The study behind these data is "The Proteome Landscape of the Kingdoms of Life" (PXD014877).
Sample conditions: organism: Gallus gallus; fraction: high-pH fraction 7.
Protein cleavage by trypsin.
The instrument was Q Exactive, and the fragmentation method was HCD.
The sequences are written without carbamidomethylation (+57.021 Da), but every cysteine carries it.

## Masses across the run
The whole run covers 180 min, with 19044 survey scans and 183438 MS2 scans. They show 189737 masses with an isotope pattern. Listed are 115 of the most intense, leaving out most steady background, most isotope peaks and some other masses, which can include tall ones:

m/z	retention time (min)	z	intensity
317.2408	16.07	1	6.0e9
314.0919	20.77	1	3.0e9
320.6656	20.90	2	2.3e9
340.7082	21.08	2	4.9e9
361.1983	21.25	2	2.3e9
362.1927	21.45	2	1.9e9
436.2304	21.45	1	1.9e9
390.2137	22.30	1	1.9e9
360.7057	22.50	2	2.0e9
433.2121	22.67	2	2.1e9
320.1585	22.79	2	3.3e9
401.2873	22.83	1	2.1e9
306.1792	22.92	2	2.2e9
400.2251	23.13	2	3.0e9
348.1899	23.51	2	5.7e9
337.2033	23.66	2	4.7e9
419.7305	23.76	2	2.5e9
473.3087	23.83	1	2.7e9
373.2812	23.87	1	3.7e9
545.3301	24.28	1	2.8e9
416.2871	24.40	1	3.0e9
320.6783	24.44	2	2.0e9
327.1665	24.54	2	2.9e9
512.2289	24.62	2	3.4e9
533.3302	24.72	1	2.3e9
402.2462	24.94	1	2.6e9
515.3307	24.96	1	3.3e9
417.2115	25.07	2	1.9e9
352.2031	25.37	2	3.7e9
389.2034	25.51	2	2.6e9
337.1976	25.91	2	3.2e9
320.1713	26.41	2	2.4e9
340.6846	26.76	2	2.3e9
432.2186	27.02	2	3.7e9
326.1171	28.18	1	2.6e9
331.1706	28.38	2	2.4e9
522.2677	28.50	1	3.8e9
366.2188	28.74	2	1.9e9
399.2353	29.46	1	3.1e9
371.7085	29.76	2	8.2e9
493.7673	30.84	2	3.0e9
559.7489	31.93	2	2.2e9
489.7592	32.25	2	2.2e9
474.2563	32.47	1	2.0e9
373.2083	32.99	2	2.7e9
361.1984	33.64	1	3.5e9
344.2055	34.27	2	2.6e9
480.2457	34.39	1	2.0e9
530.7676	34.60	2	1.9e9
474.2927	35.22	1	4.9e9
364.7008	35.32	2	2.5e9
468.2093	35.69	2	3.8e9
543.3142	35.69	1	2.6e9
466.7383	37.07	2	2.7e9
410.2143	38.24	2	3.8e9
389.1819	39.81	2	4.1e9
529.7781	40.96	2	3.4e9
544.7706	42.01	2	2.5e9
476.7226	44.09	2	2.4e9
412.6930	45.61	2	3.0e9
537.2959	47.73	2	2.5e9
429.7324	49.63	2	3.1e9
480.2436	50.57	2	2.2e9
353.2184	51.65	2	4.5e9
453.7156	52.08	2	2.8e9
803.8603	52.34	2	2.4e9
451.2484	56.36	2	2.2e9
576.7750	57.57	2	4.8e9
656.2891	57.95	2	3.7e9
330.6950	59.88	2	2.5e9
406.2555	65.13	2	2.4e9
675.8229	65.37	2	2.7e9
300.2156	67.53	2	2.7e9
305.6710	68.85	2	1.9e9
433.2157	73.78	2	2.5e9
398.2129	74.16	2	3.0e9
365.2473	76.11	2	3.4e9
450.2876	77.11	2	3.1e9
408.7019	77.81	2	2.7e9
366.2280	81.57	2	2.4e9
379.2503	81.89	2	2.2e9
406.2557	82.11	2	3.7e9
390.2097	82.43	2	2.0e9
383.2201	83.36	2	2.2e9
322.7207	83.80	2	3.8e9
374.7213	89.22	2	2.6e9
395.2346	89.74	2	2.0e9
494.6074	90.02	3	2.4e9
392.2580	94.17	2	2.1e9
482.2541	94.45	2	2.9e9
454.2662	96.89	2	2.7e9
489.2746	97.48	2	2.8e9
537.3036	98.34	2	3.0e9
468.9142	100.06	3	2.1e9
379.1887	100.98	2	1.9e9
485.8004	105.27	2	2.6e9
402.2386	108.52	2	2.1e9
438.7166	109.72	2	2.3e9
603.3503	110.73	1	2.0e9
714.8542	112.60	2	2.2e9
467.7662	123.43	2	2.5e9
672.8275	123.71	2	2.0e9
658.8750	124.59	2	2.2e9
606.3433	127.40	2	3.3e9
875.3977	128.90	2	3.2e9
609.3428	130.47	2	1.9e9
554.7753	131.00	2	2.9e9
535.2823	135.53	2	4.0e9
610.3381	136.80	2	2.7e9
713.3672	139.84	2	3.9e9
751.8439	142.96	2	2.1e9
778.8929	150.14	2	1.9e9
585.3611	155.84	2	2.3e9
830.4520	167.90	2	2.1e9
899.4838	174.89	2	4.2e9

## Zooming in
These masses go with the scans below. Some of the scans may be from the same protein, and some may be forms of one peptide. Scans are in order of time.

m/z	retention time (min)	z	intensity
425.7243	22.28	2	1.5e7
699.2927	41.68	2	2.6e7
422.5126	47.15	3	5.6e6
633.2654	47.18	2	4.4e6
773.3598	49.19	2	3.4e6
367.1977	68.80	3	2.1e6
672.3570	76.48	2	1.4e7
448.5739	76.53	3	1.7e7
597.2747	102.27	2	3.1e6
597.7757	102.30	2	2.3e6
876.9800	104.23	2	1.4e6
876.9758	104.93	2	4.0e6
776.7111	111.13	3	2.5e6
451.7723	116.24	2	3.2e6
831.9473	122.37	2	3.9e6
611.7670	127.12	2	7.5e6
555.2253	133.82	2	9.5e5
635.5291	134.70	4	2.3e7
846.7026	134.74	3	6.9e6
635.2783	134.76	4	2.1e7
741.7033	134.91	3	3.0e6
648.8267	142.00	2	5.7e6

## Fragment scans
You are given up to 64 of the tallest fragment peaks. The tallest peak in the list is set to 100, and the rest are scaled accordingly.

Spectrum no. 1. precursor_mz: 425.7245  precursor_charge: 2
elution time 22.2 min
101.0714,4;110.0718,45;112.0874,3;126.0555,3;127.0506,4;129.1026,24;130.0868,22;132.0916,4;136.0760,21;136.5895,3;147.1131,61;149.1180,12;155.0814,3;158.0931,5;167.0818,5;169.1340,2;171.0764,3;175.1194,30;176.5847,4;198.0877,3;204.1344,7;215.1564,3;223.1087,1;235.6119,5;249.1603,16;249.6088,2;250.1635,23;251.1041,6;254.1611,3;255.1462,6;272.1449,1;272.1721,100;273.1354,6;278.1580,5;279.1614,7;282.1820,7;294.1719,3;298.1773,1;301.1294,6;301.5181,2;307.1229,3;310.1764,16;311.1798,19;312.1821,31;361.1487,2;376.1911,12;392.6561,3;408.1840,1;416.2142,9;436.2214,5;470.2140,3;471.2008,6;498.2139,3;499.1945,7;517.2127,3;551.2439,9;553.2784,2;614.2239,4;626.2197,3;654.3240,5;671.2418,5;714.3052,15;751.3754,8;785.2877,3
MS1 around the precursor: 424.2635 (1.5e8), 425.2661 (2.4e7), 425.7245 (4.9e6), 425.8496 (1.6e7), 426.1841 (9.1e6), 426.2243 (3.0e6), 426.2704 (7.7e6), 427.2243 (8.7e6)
Suggested sequence: VPTHPDGK
Chance of being right: 0.85
Alternative assignments: other (0.15)
Fragment ions:
147.1131	y1
204.1344	y2
416.2142	y4
553.2784	y5
654.3240	y6
751.3754	y7
376.1911	y7++
298.1773	b3
129.1026	y1-H2O
130.0868	y1-NH3
169.1340	a2
110.0718	imm H

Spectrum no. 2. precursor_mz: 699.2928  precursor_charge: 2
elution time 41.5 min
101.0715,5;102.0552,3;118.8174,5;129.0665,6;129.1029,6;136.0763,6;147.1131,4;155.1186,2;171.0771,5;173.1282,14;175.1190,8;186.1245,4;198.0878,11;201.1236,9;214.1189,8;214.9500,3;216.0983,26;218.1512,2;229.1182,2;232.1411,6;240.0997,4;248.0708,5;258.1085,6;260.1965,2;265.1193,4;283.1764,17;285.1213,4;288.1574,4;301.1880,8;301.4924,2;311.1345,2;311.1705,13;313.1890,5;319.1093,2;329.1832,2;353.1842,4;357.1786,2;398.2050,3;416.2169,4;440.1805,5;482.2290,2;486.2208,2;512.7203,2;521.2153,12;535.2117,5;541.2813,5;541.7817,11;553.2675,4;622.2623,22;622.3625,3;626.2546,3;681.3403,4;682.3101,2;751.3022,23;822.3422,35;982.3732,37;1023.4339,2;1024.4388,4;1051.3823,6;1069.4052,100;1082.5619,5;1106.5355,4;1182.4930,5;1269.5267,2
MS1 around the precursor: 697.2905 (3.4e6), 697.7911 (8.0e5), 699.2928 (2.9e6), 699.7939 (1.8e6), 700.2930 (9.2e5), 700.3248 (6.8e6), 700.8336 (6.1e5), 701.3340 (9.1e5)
Suggested sequence: GASISCAETGCER
Chance of being right: 0.99
Fragment ions:
175.1190	y1
521.2153	y4
622.2623	y5
751.3022	y6
822.3422	y7
982.3732	y8
1069.4052	y9
535.2117	y9++
1182.4930	y10
1269.5267	y11
129.0665	b2
216.0983	b3
329.1832	b4
416.2169	b5
626.2546	y11-H2O++
198.0878	b3-H2O
311.1705	b4-H2O
398.2050	b5-H2O
101.0715	a2
301.1880	a4
173.1282	int. SI-CO
201.1236	int. SI
248.0708	int. SC
288.1574	int. SIS
319.1093	int. SCA
102.0552	imm E

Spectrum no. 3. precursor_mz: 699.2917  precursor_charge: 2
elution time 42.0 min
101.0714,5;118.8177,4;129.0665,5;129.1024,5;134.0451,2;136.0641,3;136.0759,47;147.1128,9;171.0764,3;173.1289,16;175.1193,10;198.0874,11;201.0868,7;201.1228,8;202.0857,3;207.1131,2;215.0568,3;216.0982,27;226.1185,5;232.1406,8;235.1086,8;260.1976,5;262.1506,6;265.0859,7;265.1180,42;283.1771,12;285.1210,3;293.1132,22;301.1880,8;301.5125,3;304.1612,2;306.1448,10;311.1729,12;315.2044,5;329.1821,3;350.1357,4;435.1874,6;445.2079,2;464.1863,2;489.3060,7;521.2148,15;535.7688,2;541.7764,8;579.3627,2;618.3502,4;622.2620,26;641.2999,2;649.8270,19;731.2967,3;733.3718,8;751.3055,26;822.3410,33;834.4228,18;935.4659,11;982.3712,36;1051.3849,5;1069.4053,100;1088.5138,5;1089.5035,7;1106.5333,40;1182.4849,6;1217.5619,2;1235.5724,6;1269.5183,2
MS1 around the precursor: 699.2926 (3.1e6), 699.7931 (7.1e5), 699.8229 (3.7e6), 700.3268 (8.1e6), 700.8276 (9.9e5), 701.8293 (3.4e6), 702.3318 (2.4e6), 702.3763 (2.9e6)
The same precursor as scan 2. Recurring here: that scan's y4, y5, y6, y7, y8, y9, y10 and y11.
Suggested sequence: GASISCAETGCER
Chance of being right: 0.99
Fragment ions:
175.1193	y1
304.1612	y2
521.2148	y4
622.2620	y5
751.3055	y6
822.3410	y7
982.3712	y8
1069.4053	y9
1182.4849	y10
1269.5183	y11
129.0665	b2
216.0982	b3
329.1821	b4
1051.3849	y9-H2O
198.0874	b3-H2O
311.1729	b4-H2O
101.0714	a2
301.1880	a4
173.1289	int. SI-CO
201.0868	int. AE
201.1228	int. SI

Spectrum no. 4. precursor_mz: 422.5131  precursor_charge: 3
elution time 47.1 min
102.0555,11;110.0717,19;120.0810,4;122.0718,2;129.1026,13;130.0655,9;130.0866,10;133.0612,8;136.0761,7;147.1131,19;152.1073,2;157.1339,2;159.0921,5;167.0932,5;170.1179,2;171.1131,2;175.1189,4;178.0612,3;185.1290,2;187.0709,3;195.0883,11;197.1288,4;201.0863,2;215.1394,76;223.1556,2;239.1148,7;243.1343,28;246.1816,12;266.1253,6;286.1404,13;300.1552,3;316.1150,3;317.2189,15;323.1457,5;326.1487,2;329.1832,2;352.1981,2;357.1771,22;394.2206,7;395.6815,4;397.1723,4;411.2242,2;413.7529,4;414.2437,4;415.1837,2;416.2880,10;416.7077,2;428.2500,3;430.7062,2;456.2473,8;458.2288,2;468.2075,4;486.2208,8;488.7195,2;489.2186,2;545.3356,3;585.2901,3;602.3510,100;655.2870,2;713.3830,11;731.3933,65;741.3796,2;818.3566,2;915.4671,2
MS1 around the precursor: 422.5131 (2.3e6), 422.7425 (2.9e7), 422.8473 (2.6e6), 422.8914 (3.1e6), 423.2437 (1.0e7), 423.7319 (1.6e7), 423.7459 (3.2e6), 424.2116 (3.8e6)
Suggested sequence: GHWHHYWEN
Chance of being right: 0.35
Alternative assignments: GLEDTDGDGDSGK (0.10); other (0.55)
More than one sequence is compatible with the scan.
Fragment ions (first sequence):
133.0612	y1
195.0883	b2
655.2870	b5
818.3566	b6
167.0932	a2
102.0555	imm E
110.0717	imm H
136.0761	imm Y
159.0921	imm W

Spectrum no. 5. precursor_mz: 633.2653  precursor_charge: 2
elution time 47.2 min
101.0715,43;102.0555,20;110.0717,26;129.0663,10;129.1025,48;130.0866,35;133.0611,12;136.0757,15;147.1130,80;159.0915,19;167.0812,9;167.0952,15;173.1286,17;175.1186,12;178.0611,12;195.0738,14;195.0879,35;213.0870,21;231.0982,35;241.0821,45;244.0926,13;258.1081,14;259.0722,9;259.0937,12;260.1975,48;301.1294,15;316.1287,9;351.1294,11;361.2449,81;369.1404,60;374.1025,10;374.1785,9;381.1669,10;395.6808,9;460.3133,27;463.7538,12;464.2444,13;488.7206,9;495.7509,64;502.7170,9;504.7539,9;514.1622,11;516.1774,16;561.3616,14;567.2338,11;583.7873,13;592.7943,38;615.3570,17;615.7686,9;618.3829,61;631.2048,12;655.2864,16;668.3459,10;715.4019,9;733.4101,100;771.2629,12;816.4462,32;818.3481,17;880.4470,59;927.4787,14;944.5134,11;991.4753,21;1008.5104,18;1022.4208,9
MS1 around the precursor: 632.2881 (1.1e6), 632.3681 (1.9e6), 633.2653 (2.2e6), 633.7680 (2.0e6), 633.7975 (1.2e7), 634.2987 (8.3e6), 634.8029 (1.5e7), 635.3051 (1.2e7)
Suggested sequence: GHWHHYWEN
Chance of being right: 0.75
Alternative assignments: other (0.25)
Fragment ions:
133.0611	y1
195.0879	b2
381.1669	b3
655.2864	b5
818.3481	b6
502.7170	b7++
567.2338	b8++
244.0926	y2-H2O
167.0952	a2
102.0555	imm E
110.0717	imm H
136.0757	imm Y
159.0915	imm W

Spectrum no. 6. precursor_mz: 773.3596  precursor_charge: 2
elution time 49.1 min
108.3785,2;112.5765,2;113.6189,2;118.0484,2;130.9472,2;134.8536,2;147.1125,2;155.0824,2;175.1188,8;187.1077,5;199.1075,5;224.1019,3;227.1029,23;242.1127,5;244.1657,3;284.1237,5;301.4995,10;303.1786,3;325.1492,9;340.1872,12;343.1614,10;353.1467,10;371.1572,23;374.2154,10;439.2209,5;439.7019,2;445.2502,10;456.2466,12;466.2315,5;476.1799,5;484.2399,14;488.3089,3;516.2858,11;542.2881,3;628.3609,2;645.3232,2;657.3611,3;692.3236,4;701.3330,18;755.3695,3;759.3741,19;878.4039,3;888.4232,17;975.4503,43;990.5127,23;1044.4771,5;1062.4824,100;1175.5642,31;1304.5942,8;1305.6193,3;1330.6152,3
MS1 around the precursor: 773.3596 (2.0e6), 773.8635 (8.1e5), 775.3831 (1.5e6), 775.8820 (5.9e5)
Suggested sequence: SGPELSSENEAAAQR
Chance of being right: 0.99
Fragment ions:
175.1188	y1
303.1786	y2
374.2154	y3
445.2502	y4
516.2858	y5
645.3232	y6
759.3741	y7
888.4232	y8
975.4503	y9
1062.4824	y10
1175.5642	y11
1304.5942	y12
701.3330	y13++
242.1127	b3
371.1572	b4
484.2399	b5
1044.4771	y10-H2O
692.3236	y13-H2O++
224.1019	b3-H2O
353.1467	b4-H2O
466.2315	b5-H2O
343.1614	a4
456.2466	a5
155.0824	int. GP
199.1075	int. PE-CO
227.1029	int. PE
284.1237	int. GPE
340.1872	int. PEL

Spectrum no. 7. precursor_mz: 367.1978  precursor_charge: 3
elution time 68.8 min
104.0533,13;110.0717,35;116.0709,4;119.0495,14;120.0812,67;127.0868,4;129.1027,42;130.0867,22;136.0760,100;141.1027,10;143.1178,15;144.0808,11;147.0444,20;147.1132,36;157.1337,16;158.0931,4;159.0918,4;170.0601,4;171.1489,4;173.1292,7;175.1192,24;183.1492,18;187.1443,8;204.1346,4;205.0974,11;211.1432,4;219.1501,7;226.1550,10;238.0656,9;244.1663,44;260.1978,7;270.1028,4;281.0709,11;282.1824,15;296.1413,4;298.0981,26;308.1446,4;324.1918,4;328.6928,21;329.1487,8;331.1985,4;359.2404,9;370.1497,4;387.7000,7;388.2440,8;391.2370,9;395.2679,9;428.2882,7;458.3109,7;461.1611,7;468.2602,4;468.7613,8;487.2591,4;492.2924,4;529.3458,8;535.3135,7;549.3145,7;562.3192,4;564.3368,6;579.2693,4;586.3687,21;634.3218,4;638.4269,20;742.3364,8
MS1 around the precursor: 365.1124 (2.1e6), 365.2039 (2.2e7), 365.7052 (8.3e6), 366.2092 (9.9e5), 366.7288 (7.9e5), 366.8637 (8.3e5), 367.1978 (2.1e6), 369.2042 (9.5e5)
Suggested sequence: YCHPIALPK selected as M+1
Chance of being right: 0.99
Fragment ions:
147.1132	y1
244.1663	y2
428.2882	y4
638.4269	y6
388.2440	y7++
468.2602	y8++
461.1611	b3
742.3364	b6
129.1027	y1-H2O
130.0867	y1-NH3
226.1550	y2-H2O
282.1824	int. PIA
395.2679	int. PIAL
110.0717	imm H
136.0760	imm Y
468.7613	y8++ iso1

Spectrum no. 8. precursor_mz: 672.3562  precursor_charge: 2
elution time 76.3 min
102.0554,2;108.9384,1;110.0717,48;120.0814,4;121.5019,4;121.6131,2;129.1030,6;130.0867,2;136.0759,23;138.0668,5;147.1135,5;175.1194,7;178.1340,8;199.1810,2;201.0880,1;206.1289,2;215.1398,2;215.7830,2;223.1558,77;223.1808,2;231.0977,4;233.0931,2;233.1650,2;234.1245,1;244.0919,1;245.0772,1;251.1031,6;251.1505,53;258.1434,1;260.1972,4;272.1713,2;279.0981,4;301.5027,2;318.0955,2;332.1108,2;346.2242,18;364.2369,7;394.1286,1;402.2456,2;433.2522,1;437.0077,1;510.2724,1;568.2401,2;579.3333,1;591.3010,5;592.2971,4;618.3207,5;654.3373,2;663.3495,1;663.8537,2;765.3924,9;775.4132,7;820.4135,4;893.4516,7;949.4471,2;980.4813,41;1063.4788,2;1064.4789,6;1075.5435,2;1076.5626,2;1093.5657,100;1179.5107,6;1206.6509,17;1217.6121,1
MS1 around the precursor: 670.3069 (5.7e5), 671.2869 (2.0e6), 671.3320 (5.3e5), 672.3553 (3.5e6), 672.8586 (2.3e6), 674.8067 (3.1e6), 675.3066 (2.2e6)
Suggested sequence: HIISQFSEQVR
Chance of being right: 0.99
Fragment ions:
175.1194	y1
402.2456	y3
618.3207	y5
765.3924	y6
893.4516	y7
980.4813	y8
1093.5657	y9
1206.6509	y10
251.1505	b2
364.2369	b3
579.3333	b5
1075.5435	y9-H2O
346.2242	b3-H2O
433.2522	b4-H2O
223.1558	a2
663.3495	precursor-H2O++
663.8537	precursor-NH3++
102.0554	imm E
110.0717	imm H
120.0814	imm F

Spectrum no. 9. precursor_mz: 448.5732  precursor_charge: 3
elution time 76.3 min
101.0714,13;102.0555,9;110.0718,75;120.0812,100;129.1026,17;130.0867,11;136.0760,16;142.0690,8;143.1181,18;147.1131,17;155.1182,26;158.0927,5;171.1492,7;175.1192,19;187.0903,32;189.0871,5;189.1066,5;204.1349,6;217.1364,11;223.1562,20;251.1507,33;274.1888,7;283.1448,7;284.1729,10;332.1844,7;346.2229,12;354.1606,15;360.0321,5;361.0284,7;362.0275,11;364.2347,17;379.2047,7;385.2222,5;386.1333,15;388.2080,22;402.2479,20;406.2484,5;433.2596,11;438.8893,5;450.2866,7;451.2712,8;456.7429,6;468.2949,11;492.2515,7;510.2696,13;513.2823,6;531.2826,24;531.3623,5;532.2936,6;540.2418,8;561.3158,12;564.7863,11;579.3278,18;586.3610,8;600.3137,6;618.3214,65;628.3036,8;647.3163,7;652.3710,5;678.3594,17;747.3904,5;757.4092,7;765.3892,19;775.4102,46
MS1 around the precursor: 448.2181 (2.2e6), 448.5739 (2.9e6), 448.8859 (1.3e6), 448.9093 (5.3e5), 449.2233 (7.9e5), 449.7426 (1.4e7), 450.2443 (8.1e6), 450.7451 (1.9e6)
Same neutral mass as scan 8, in a different charge state and at about the same time. Shared peaks include scan 8's b2, b3, b5, y1, y3, y5 and y6.
Suggested sequence: HIISQFSEQVR
Chance of being right: 0.99
Fragment ions:
175.1192	y1
274.1888	y2
402.2479	y3
531.2826	y4
618.3214	y5
765.3892	y6
251.1507	b2
364.2347	b3
451.2712	b4
579.3278	b5
158.0927	y1-NH3
385.2222	y3-NH3
513.2823	y4-H2O
600.3137	y5-H2O
747.3904	y6-H2O
346.2229	b3-H2O
433.2596	b4-H2O
561.3158	b5-H2O
223.1562	a2
101.0714	imm Q
102.0555	imm E
110.0718	imm H
120.0812	imm F

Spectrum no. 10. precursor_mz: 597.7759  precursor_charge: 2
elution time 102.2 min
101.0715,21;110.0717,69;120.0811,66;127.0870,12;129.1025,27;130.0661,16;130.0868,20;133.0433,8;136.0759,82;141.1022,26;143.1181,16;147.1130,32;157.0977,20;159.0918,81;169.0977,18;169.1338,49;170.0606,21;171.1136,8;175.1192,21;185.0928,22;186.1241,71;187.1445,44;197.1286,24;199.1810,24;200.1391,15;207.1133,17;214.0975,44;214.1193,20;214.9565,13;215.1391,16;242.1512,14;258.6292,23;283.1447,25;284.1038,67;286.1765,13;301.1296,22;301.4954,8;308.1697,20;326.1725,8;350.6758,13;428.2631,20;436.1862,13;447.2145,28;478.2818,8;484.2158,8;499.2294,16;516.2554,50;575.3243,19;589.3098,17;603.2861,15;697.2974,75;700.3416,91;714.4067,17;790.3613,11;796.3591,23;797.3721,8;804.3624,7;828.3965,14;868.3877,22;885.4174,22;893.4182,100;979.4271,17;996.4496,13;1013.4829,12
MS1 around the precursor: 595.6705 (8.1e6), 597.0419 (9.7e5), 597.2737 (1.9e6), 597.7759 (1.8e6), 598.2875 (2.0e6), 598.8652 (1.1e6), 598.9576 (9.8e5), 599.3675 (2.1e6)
Suggested sequence: WNPVGGFCEK selected as M+1
Chance of being right: 0.99
Fragment ions:
147.1130	y1
436.1862	y3
697.2974	y6
796.3591	y7
893.4182	y8
447.2145	y8++
301.1296	b2
129.1025	y1-H2O
130.0868	y1-NH3
284.1038	b2-NH3
214.1193	int. VGG
120.0811	imm F
133.0433	imm C(cam)
159.0918	imm W

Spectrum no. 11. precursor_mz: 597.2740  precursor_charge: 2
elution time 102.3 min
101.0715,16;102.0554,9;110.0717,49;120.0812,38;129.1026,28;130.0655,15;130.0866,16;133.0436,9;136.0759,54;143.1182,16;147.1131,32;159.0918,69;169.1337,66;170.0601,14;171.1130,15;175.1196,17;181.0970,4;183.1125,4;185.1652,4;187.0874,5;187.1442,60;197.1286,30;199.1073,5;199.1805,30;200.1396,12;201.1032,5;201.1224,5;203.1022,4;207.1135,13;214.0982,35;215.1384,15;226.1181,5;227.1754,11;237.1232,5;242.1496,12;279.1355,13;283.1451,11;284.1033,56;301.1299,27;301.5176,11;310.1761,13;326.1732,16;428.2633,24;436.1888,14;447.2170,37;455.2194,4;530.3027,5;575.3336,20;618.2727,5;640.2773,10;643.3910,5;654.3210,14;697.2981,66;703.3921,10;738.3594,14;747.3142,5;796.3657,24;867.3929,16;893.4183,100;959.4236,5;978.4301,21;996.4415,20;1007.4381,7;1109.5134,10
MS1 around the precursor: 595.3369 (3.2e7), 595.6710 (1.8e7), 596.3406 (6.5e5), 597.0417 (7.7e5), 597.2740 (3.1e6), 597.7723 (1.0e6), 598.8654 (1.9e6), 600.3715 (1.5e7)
Suggested sequence: WNPVGGFCEK
Chance of being right: 0.99
Fragment ions:
147.1131	y1
436.1888	y3
640.2773	y5
697.2981	y6
796.3657	y7
893.4183	y8
447.2170	y8++
301.1299	b2
129.1026	y1-H2O
130.0866	y1-NH3
284.1033	b2-NH3
618.2727	int. PVGGFC
102.0554	imm E
120.0812	imm F
133.0436	imm C(cam)
159.0918	imm W

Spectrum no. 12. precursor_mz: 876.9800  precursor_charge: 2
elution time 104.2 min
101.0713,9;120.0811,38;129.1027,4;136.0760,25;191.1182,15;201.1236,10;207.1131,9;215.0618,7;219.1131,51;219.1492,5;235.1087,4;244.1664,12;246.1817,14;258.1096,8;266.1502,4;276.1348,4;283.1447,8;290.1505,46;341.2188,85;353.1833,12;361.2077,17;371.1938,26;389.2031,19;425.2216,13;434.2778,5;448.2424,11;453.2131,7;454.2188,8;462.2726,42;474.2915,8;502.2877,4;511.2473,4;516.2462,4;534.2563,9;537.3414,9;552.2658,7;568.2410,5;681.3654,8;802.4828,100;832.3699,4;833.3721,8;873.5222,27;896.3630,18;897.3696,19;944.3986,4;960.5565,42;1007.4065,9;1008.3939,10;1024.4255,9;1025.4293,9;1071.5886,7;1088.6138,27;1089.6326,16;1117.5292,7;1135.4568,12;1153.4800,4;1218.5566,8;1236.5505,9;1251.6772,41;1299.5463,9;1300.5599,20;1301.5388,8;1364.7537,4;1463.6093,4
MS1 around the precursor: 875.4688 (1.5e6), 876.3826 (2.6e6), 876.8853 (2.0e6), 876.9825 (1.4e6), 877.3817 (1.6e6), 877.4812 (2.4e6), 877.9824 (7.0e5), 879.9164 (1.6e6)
Suggested sequence: ISSTLYQSAPPAPVPPK
Chance of being right: 0.99
Fragment ions:
244.1664	y2
341.2188	y3
537.3414	y5
802.4828	y8
873.5222	y9
960.5565	y10
1088.6138	y11
1251.6772	y12
1364.7537	y13
201.1236	b2
389.2031	b4
502.2877	b5
129.1027	y1-H2O
1071.5886	y11-NH3
371.1938	b4-H2O
361.2077	a4
474.2915	a5
266.1502	int. APP
353.1833	int. SAPP
462.2726	int. PPAPV
101.0713	imm Q
136.0760	imm Y

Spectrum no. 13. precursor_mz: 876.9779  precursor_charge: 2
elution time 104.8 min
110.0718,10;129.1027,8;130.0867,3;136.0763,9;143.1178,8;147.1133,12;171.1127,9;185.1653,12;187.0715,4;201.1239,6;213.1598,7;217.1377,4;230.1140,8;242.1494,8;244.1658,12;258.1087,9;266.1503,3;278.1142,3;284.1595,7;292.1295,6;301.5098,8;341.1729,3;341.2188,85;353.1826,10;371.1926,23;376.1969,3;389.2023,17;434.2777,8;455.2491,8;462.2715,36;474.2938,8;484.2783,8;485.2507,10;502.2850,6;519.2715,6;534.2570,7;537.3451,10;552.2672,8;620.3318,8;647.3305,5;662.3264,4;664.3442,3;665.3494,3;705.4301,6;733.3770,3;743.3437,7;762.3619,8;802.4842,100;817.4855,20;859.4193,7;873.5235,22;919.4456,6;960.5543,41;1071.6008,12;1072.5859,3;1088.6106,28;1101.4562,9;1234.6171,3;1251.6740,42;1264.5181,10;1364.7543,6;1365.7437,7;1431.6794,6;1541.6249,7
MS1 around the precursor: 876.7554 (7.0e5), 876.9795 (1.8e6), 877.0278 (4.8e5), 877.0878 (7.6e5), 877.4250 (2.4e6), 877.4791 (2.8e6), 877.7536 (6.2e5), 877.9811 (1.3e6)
Same precursor as scan 12. Shared peaks include scan 12's y3, y5, y8, y9, y10, y11, y12 and y13.
Suggested sequence: ISSTLYQSAPPAPVPPK
Chance of being right: 0.99
Fragment ions:
147.1133	y1
244.1658	y2
341.2188	y3
537.3451	y5
705.4301	y7
802.4842	y8
873.5235	y9
960.5543	y10
1088.6106	y11
1251.6740	y12
1364.7543	y13
201.1239	b2
389.2023	b4
502.2850	b5
665.3494	b6
129.1027	y1-H2O
130.0867	y1-NH3
371.1926	b4-H2O
484.2783	b5-H2O
474.2938	a5
266.1503	int. APP
292.1295	int. YQ
353.1826	int. SAPP
462.2715	int. PPAPV
136.0763	imm Y

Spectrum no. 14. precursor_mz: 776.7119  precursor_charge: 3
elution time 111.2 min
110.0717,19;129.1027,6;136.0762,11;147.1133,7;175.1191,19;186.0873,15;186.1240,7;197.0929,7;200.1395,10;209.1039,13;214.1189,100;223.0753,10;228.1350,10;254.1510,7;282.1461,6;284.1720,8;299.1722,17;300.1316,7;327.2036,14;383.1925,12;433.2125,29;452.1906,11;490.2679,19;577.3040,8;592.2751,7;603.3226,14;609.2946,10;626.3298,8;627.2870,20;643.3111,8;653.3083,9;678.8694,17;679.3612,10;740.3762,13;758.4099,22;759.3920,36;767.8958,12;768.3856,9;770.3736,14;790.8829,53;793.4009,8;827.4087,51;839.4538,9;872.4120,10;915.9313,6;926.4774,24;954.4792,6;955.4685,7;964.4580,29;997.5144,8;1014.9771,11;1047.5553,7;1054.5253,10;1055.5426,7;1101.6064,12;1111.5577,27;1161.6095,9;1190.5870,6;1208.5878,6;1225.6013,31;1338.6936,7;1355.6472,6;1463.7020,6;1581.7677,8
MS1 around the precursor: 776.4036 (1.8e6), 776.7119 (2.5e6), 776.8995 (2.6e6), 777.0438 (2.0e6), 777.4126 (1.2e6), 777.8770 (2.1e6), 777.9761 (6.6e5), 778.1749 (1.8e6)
Suggested sequence: QGITPSYPQGSAWDHVSNNIR selected as M+1
Chance of being right: 0.98
Fragment ions:
175.1191	y1
603.3226	y5
839.4538	y7
954.4792	y8
1355.6472	y12
790.8829	y14++
872.4120	y15++
915.9313	y16++
964.4580	y17++
1014.9771	y18++
186.0873	b2
299.1722	b3
282.1461	b3-NH3
383.1925	b4-NH3
770.3736	precursor-H2O+++
627.2870	int. PQGSAW
110.0717	imm H
136.0762	imm Y

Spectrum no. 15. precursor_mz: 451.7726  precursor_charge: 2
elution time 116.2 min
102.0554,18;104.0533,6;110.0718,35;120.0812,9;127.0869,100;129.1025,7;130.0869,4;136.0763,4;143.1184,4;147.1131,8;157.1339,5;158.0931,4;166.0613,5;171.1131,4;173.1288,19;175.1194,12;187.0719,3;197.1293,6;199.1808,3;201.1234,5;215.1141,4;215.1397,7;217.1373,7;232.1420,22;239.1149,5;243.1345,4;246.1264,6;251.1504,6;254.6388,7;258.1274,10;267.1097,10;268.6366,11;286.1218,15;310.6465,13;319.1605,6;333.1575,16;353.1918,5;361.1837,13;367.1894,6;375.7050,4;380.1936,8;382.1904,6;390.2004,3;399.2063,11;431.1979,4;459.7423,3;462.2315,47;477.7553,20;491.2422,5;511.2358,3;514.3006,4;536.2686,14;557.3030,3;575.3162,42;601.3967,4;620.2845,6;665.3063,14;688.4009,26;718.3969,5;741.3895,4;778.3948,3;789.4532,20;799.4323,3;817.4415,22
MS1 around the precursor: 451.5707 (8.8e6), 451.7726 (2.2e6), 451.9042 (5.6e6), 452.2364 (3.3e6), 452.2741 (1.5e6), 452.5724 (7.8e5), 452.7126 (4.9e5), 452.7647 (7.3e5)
Suggested sequence: IGMIEIVK
Chance of being right: 0.70
Alternative assignments: ITLIWEK (0.15); other (0.15)
More than one sequence is compatible with the scan.
Fragment ions (first sequence):
147.1131	y1
601.3967	y5
789.4532	y7
171.1131	b2
129.1025	y1-H2O
130.0869	y1-NH3
143.1184	a2
102.0554	imm E
104.0533	imm M

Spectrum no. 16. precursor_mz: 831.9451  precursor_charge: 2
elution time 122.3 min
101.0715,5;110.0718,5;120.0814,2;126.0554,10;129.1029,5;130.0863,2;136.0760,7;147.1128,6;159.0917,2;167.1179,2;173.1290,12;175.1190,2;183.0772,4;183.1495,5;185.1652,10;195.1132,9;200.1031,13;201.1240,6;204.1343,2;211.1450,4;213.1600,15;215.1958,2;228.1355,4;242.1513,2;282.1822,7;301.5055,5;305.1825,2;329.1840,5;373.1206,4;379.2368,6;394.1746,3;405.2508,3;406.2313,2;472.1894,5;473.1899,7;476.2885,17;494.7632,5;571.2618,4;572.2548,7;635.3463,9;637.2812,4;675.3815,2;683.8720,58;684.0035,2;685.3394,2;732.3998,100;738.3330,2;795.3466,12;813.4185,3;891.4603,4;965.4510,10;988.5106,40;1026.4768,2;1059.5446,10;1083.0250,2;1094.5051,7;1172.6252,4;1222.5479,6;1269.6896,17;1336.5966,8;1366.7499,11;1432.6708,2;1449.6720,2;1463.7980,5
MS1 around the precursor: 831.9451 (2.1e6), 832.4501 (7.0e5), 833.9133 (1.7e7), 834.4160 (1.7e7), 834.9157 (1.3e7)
Suggested sequence: AQPPPLAPPTTWTTGK
Chance of being right: 0.99
Fragment ions:
147.1128	y1
204.1343	y2
305.1825	y3
406.2313	y4
891.4603	y8
988.5106	y9
494.7632	y9++
1059.5446	y10
1172.6252	y11
1269.6896	y12
635.3463	y12++
1366.7499	y13
683.8720	y13++
1463.7980	y14
732.3998	y14++
200.1031	b2
675.3815	b7
129.1029	y1-H2O
130.0863	y1-NH3
183.0772	b2-NH3
167.1179	int. PP-CO
183.1495	int. PL-CO
195.1132	int. PP
211.1450	int. PL
282.1822	int. PLA
379.2368	int. PPLA
405.2508	int. PPPL
476.2885	int. PPPLA
101.0715	imm Q
159.0917	imm W

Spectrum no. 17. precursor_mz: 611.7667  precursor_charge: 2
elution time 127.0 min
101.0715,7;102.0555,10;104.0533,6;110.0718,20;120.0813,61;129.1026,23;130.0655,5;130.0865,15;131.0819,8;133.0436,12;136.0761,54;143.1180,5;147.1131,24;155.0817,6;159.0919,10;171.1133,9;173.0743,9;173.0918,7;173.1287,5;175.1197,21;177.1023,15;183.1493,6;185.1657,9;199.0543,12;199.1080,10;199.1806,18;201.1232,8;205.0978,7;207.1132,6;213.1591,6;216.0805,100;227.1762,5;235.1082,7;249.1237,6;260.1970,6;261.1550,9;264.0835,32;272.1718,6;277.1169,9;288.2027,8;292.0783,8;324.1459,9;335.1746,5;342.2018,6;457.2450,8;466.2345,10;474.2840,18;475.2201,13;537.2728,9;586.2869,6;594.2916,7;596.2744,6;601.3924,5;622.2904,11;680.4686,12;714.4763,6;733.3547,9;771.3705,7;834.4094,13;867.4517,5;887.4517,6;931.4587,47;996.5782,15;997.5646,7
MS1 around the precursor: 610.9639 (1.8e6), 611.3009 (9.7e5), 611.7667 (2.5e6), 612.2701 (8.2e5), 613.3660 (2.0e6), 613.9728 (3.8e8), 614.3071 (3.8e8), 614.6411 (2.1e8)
Suggested sequence: CMPTFQ[Deamidated]FYK
Chance of being right: 0.99
Fragment ions:
147.1131	y1
457.2450	y3
586.2869	y4
733.3547	y5
834.4094	y6
931.4587	y7
466.2345	y7++
292.0783	b2
129.1026	y1-H2O
130.0865	y1-NH3
133.0436	a1
264.0835	a2
475.2201	int. PTFQ[Deamidated]
622.2904	int. PTFQ[Deamidated]F
104.0533	imm M
120.0813	imm F
136.0761	imm Y

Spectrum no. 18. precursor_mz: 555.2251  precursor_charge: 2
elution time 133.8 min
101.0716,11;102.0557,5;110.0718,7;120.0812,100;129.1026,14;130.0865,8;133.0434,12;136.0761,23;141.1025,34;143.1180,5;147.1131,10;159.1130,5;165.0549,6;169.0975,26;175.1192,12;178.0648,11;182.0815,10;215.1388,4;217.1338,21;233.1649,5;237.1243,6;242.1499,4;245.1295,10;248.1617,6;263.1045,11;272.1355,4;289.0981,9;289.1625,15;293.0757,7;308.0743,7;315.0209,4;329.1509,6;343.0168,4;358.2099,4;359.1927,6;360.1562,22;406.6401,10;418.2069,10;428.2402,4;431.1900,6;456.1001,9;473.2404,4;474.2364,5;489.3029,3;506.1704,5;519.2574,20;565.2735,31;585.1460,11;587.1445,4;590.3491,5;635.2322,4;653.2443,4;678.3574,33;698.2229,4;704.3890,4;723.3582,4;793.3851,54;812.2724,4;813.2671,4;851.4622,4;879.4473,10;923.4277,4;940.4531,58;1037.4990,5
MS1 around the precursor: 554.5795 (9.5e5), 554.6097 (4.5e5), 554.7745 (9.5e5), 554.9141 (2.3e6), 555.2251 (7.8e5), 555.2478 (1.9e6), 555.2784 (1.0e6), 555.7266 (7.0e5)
Suggested sequence: CM[Oxidation]PTFQFY
Chance of being right: 0.75
Alternative assignments: other (0.25)
Fragment ions:
182.0815	y1
329.1509	y2
308.0743	b2
506.1704	b4
653.2443	b5
635.2322	b5-H2O
133.0434	a1
474.2364	int. PTFQ
101.0716	imm Q
120.0812	imm F
136.0761	imm Y

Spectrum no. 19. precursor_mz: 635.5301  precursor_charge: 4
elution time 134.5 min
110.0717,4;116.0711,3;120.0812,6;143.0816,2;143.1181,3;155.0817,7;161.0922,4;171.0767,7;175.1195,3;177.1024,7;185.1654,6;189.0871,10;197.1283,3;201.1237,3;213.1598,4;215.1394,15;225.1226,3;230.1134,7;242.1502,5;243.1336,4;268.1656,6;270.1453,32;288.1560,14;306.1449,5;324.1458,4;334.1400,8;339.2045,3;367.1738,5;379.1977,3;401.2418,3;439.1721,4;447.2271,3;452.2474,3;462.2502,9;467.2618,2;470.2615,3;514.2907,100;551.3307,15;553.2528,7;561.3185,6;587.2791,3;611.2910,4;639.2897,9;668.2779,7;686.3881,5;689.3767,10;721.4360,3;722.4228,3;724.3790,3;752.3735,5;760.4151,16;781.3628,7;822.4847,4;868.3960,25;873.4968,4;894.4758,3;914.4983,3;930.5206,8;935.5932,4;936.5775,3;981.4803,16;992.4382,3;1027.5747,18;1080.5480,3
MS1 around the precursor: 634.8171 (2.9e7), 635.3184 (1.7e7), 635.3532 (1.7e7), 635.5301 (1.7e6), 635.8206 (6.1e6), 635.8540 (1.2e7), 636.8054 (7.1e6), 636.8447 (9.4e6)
Suggested sequence: not identified

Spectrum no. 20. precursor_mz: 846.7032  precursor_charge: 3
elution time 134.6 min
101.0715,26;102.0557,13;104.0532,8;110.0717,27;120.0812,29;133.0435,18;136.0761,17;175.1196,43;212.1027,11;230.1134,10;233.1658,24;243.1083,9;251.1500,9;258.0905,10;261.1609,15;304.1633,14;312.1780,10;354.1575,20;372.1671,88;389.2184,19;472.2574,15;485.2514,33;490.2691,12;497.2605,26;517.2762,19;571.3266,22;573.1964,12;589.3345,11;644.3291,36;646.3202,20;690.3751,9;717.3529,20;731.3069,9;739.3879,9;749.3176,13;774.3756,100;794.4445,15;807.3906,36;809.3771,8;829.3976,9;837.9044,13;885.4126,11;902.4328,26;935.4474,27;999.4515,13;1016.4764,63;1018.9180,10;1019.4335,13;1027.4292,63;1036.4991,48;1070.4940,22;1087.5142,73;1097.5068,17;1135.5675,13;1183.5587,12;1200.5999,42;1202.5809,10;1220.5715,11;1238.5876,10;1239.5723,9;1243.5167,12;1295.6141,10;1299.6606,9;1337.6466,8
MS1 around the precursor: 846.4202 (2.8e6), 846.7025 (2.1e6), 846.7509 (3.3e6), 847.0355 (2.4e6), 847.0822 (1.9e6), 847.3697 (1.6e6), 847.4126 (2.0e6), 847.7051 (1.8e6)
Suggested sequence: SFHLPCAEDGECVTQYFGQHR
Chance of being right: 0.99
Fragment ions:
175.1196	y1
312.1780	y2
497.2605	y4
644.3291	y5
807.3906	y6
935.4474	y7
1036.4991	y8
1135.5675	y9
1027.4292	y17++
372.1671	b3
485.2514	b4
1243.5167	b11
1018.9180	y17-NH3++
354.1575	b3-H2O
573.1964	int. PCAED
101.0715	imm Q
102.0557	imm E
110.0717	imm H
120.0812	imm F
133.0435	imm C(cam)
136.0761	imm Y

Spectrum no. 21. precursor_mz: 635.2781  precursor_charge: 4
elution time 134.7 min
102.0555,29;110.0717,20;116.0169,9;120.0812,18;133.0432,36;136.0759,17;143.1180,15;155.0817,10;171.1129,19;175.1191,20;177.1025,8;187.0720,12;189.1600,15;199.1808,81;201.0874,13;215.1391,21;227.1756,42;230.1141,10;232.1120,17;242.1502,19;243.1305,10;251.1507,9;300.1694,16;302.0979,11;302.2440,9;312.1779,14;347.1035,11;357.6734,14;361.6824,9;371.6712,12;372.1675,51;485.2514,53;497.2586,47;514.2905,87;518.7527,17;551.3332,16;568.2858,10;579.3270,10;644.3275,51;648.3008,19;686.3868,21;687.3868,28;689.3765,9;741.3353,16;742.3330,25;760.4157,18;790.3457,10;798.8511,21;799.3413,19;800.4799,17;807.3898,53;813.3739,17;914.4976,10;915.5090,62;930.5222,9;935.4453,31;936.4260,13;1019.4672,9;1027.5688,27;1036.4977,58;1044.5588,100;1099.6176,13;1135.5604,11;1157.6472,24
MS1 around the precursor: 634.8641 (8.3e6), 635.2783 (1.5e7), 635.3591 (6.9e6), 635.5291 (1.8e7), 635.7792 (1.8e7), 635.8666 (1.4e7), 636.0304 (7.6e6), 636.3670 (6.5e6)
Same neutral mass as scan 20, in a different charge state and at about the same time. Recurring here: scan 20's y1, y2, y4, y5, y6, y7, y8 and y9.
Suggested sequence: SFHLPCAEDGECVTQYFGQHR
Chance of being right: 0.99
Fragment ions:
175.1191	y1
312.1779	y2
497.2586	y4
644.3275	y5
807.3898	y6
935.4453	y7
1036.4977	y8
518.7527	y8++
1135.5604	y9
568.2858	y9++
648.3008	y10++
741.3353	y12++
798.8511	y13++
372.1675	b3
485.2514	b4
243.1305	b4++
742.3330	b6
371.6712	b6++
813.3739	b7
1019.4672	y8-NH3
302.0979	int. EDG
347.1035	int. GEC
102.0555	imm E
110.0717	imm H
120.0812	imm F
133.0432	imm C(cam)
136.0759	imm Y
Likely also present: ELPGLAQVGVMR, 2+, precursor 635.35. Ions: y6 689.3765, y7 760.4157, y9 930.5222, y10 1027.5688

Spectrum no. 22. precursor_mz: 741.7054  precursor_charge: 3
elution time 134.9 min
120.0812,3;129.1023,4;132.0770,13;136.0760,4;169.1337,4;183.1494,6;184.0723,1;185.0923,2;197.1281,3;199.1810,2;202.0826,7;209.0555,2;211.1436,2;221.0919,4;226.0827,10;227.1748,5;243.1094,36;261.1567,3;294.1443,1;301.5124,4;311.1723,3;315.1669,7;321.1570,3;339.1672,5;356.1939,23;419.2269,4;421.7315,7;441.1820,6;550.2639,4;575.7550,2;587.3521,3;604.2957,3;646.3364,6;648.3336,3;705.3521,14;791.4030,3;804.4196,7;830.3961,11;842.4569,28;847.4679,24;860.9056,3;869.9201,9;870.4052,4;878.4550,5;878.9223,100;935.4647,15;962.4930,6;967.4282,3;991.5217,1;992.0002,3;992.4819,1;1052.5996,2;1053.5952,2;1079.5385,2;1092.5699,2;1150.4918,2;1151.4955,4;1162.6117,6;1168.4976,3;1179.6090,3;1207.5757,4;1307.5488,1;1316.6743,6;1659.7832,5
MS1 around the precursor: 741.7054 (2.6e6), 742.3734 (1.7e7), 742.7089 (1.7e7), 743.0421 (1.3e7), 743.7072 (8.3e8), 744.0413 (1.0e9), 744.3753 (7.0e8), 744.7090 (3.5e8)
Suggested sequence: SH[Oxidation]ILPPMDHSTISLQMGTNK
Chance of being right: 0.90
Fragment ions:
261.1567	y2
419.2269	y4
550.2639	y5
791.4030	y7
878.4550	y8
991.5217	y9
1092.5699	y10
1179.6090	y11
1316.6743	y12
1659.7832	y15
830.3961	y15++
878.9223	y16++
935.4647	y17++
992.0002	y18++
129.1023	y1-H2O
869.9201	y16-H2O++
870.4052	y16-NH3++
441.1820	int. PPMD
Likely also present: YGVSLDPYPTITR, 2+, precursor 741.38. Ions: b2 221.0919, y5 587.3521, y7 847.4679, y8 962.4930, y10 1162.6117

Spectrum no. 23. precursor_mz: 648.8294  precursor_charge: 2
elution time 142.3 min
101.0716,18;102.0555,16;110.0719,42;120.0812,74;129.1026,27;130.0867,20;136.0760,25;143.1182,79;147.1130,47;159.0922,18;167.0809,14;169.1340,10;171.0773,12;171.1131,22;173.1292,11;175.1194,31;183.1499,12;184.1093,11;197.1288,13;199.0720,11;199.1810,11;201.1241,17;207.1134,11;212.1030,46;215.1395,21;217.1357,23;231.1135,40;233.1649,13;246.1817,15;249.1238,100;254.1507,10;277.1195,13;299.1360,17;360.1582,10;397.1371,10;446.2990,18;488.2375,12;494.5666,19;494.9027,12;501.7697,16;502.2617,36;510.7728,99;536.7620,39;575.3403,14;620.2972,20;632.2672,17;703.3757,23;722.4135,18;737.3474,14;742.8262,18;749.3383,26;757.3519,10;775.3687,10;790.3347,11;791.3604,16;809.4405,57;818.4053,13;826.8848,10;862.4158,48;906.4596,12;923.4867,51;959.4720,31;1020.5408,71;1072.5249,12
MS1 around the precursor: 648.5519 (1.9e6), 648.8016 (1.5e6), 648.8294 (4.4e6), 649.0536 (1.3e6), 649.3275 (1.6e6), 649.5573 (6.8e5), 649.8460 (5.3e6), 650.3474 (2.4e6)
Suggested sequence: EFPNSFESLVK
Chance of being right: 0.98
Fragment ions:
147.1130	y1
246.1817	y2
446.2990	y4
575.3403	y5
722.4135	y6
809.4405	y7
923.4867	y8
1020.5408	y9
510.7728	y9++
277.1195	b2
129.1026	y1-H2O
130.0867	y1-NH3
906.4596	y8-NH3
501.7697	y9-H2O++
502.2617	y9-NH3++
102.0555	a1
249.1238	a2
173.1292	int. SL-CO
184.1093	int. PN-CO
201.1241	int. SL
212.1030	int. PN
299.1360	int. PNS
120.0812	imm F

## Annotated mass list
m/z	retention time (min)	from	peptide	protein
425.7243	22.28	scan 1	VPTHPDGK	TMED8
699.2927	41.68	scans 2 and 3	GASISCAETGCER	PHD-type domain-containing protein (A0A8V0XNC6)
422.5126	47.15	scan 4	GHWHHYWEN (only a guess)	ST3GAL1, if the peptide is right
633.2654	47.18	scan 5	GHWHHYWEN (uncertain)	ST3GAL1, if the peptide is right
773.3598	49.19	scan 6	SGPELSSENEAAAQR	TMED8
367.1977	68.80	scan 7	YCHPIALPK selected as M+1	PIK3CG
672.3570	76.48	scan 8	HIISQFSEQVR	ST3GAL1
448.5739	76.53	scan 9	HIISQFSEQVR	ST3GAL1
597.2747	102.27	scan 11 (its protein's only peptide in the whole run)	WNPVGGFCEK	TECPR1 (rests on one peptide)
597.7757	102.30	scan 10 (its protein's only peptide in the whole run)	WNPVGGFCEK selected as M+1	TECPR1 (rests on one peptide)
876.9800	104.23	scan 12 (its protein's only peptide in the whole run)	ISSTLYQSAPPAPVPPK	Dolichyl-diphosphooligosaccharide--protein glycosyltransferase subunit KCP2 (Q5ZJC2) (rests on one peptide)
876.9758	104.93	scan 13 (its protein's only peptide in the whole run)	ISSTLYQSAPPAPVPPK	Dolichyl-diphosphooligosaccharide--protein glycosyltransferase subunit KCP2 (Q5ZJC2) (rests on one peptide)
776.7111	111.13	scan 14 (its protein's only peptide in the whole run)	QGITPSYPQGSAWDHVSNNIR selected as M+1	TECPR1 (rests on one peptide)
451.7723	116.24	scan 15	IGMIEIVK (uncertain)	PIK3CG, if the peptide is right
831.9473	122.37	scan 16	AQPPPLAPPTTWTTGK	TMED8
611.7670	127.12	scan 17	CMPTFQ[Deamidated]FYK	TXN
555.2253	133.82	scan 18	CM[Oxidation]PTFQFY (uncertain)	TXN, if the peptide is right
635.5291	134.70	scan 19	not assigned	-
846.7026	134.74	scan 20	SFHLPCAEDGECVTQYFGQHR	PHD-type domain-containing protein (A0A8V0XNC6)
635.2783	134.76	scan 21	SFHLPCAEDGECVTQYFGQHR	PHD-type domain-containing protein (A0A8V0XNC6)
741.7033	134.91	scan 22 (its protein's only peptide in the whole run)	SH[Oxidation]ILPPMDHSTISLQMGTNK	cnn2 (rests on one peptide)
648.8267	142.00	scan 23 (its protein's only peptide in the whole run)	EFPNSFESLVK	MOB2 (rests on one peptide)

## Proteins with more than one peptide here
- Scans 1, 6 and 16: 3 peptides of Transmembrane p24 trafficking protein family member 8 (TMED8, A0A8V0XG32). These scans cover residues 25-39, 149-164 and 192-199 of its 320 residues.
- Scans 2, 3, 20 and 21: 2 peptides of PHD-type domain-containing protein (LOC769884, A0A8V0XNC6). These scans cover residues 89-122 of its 540 residues.
- Scans 10, 11 and 14: 2 peptides of Tectonin beta-propeller repeat-containing protein 1 (TECPR1, E1BZR9). These scans cover residues 77-86 and 1067-1087 of its 1173 residues.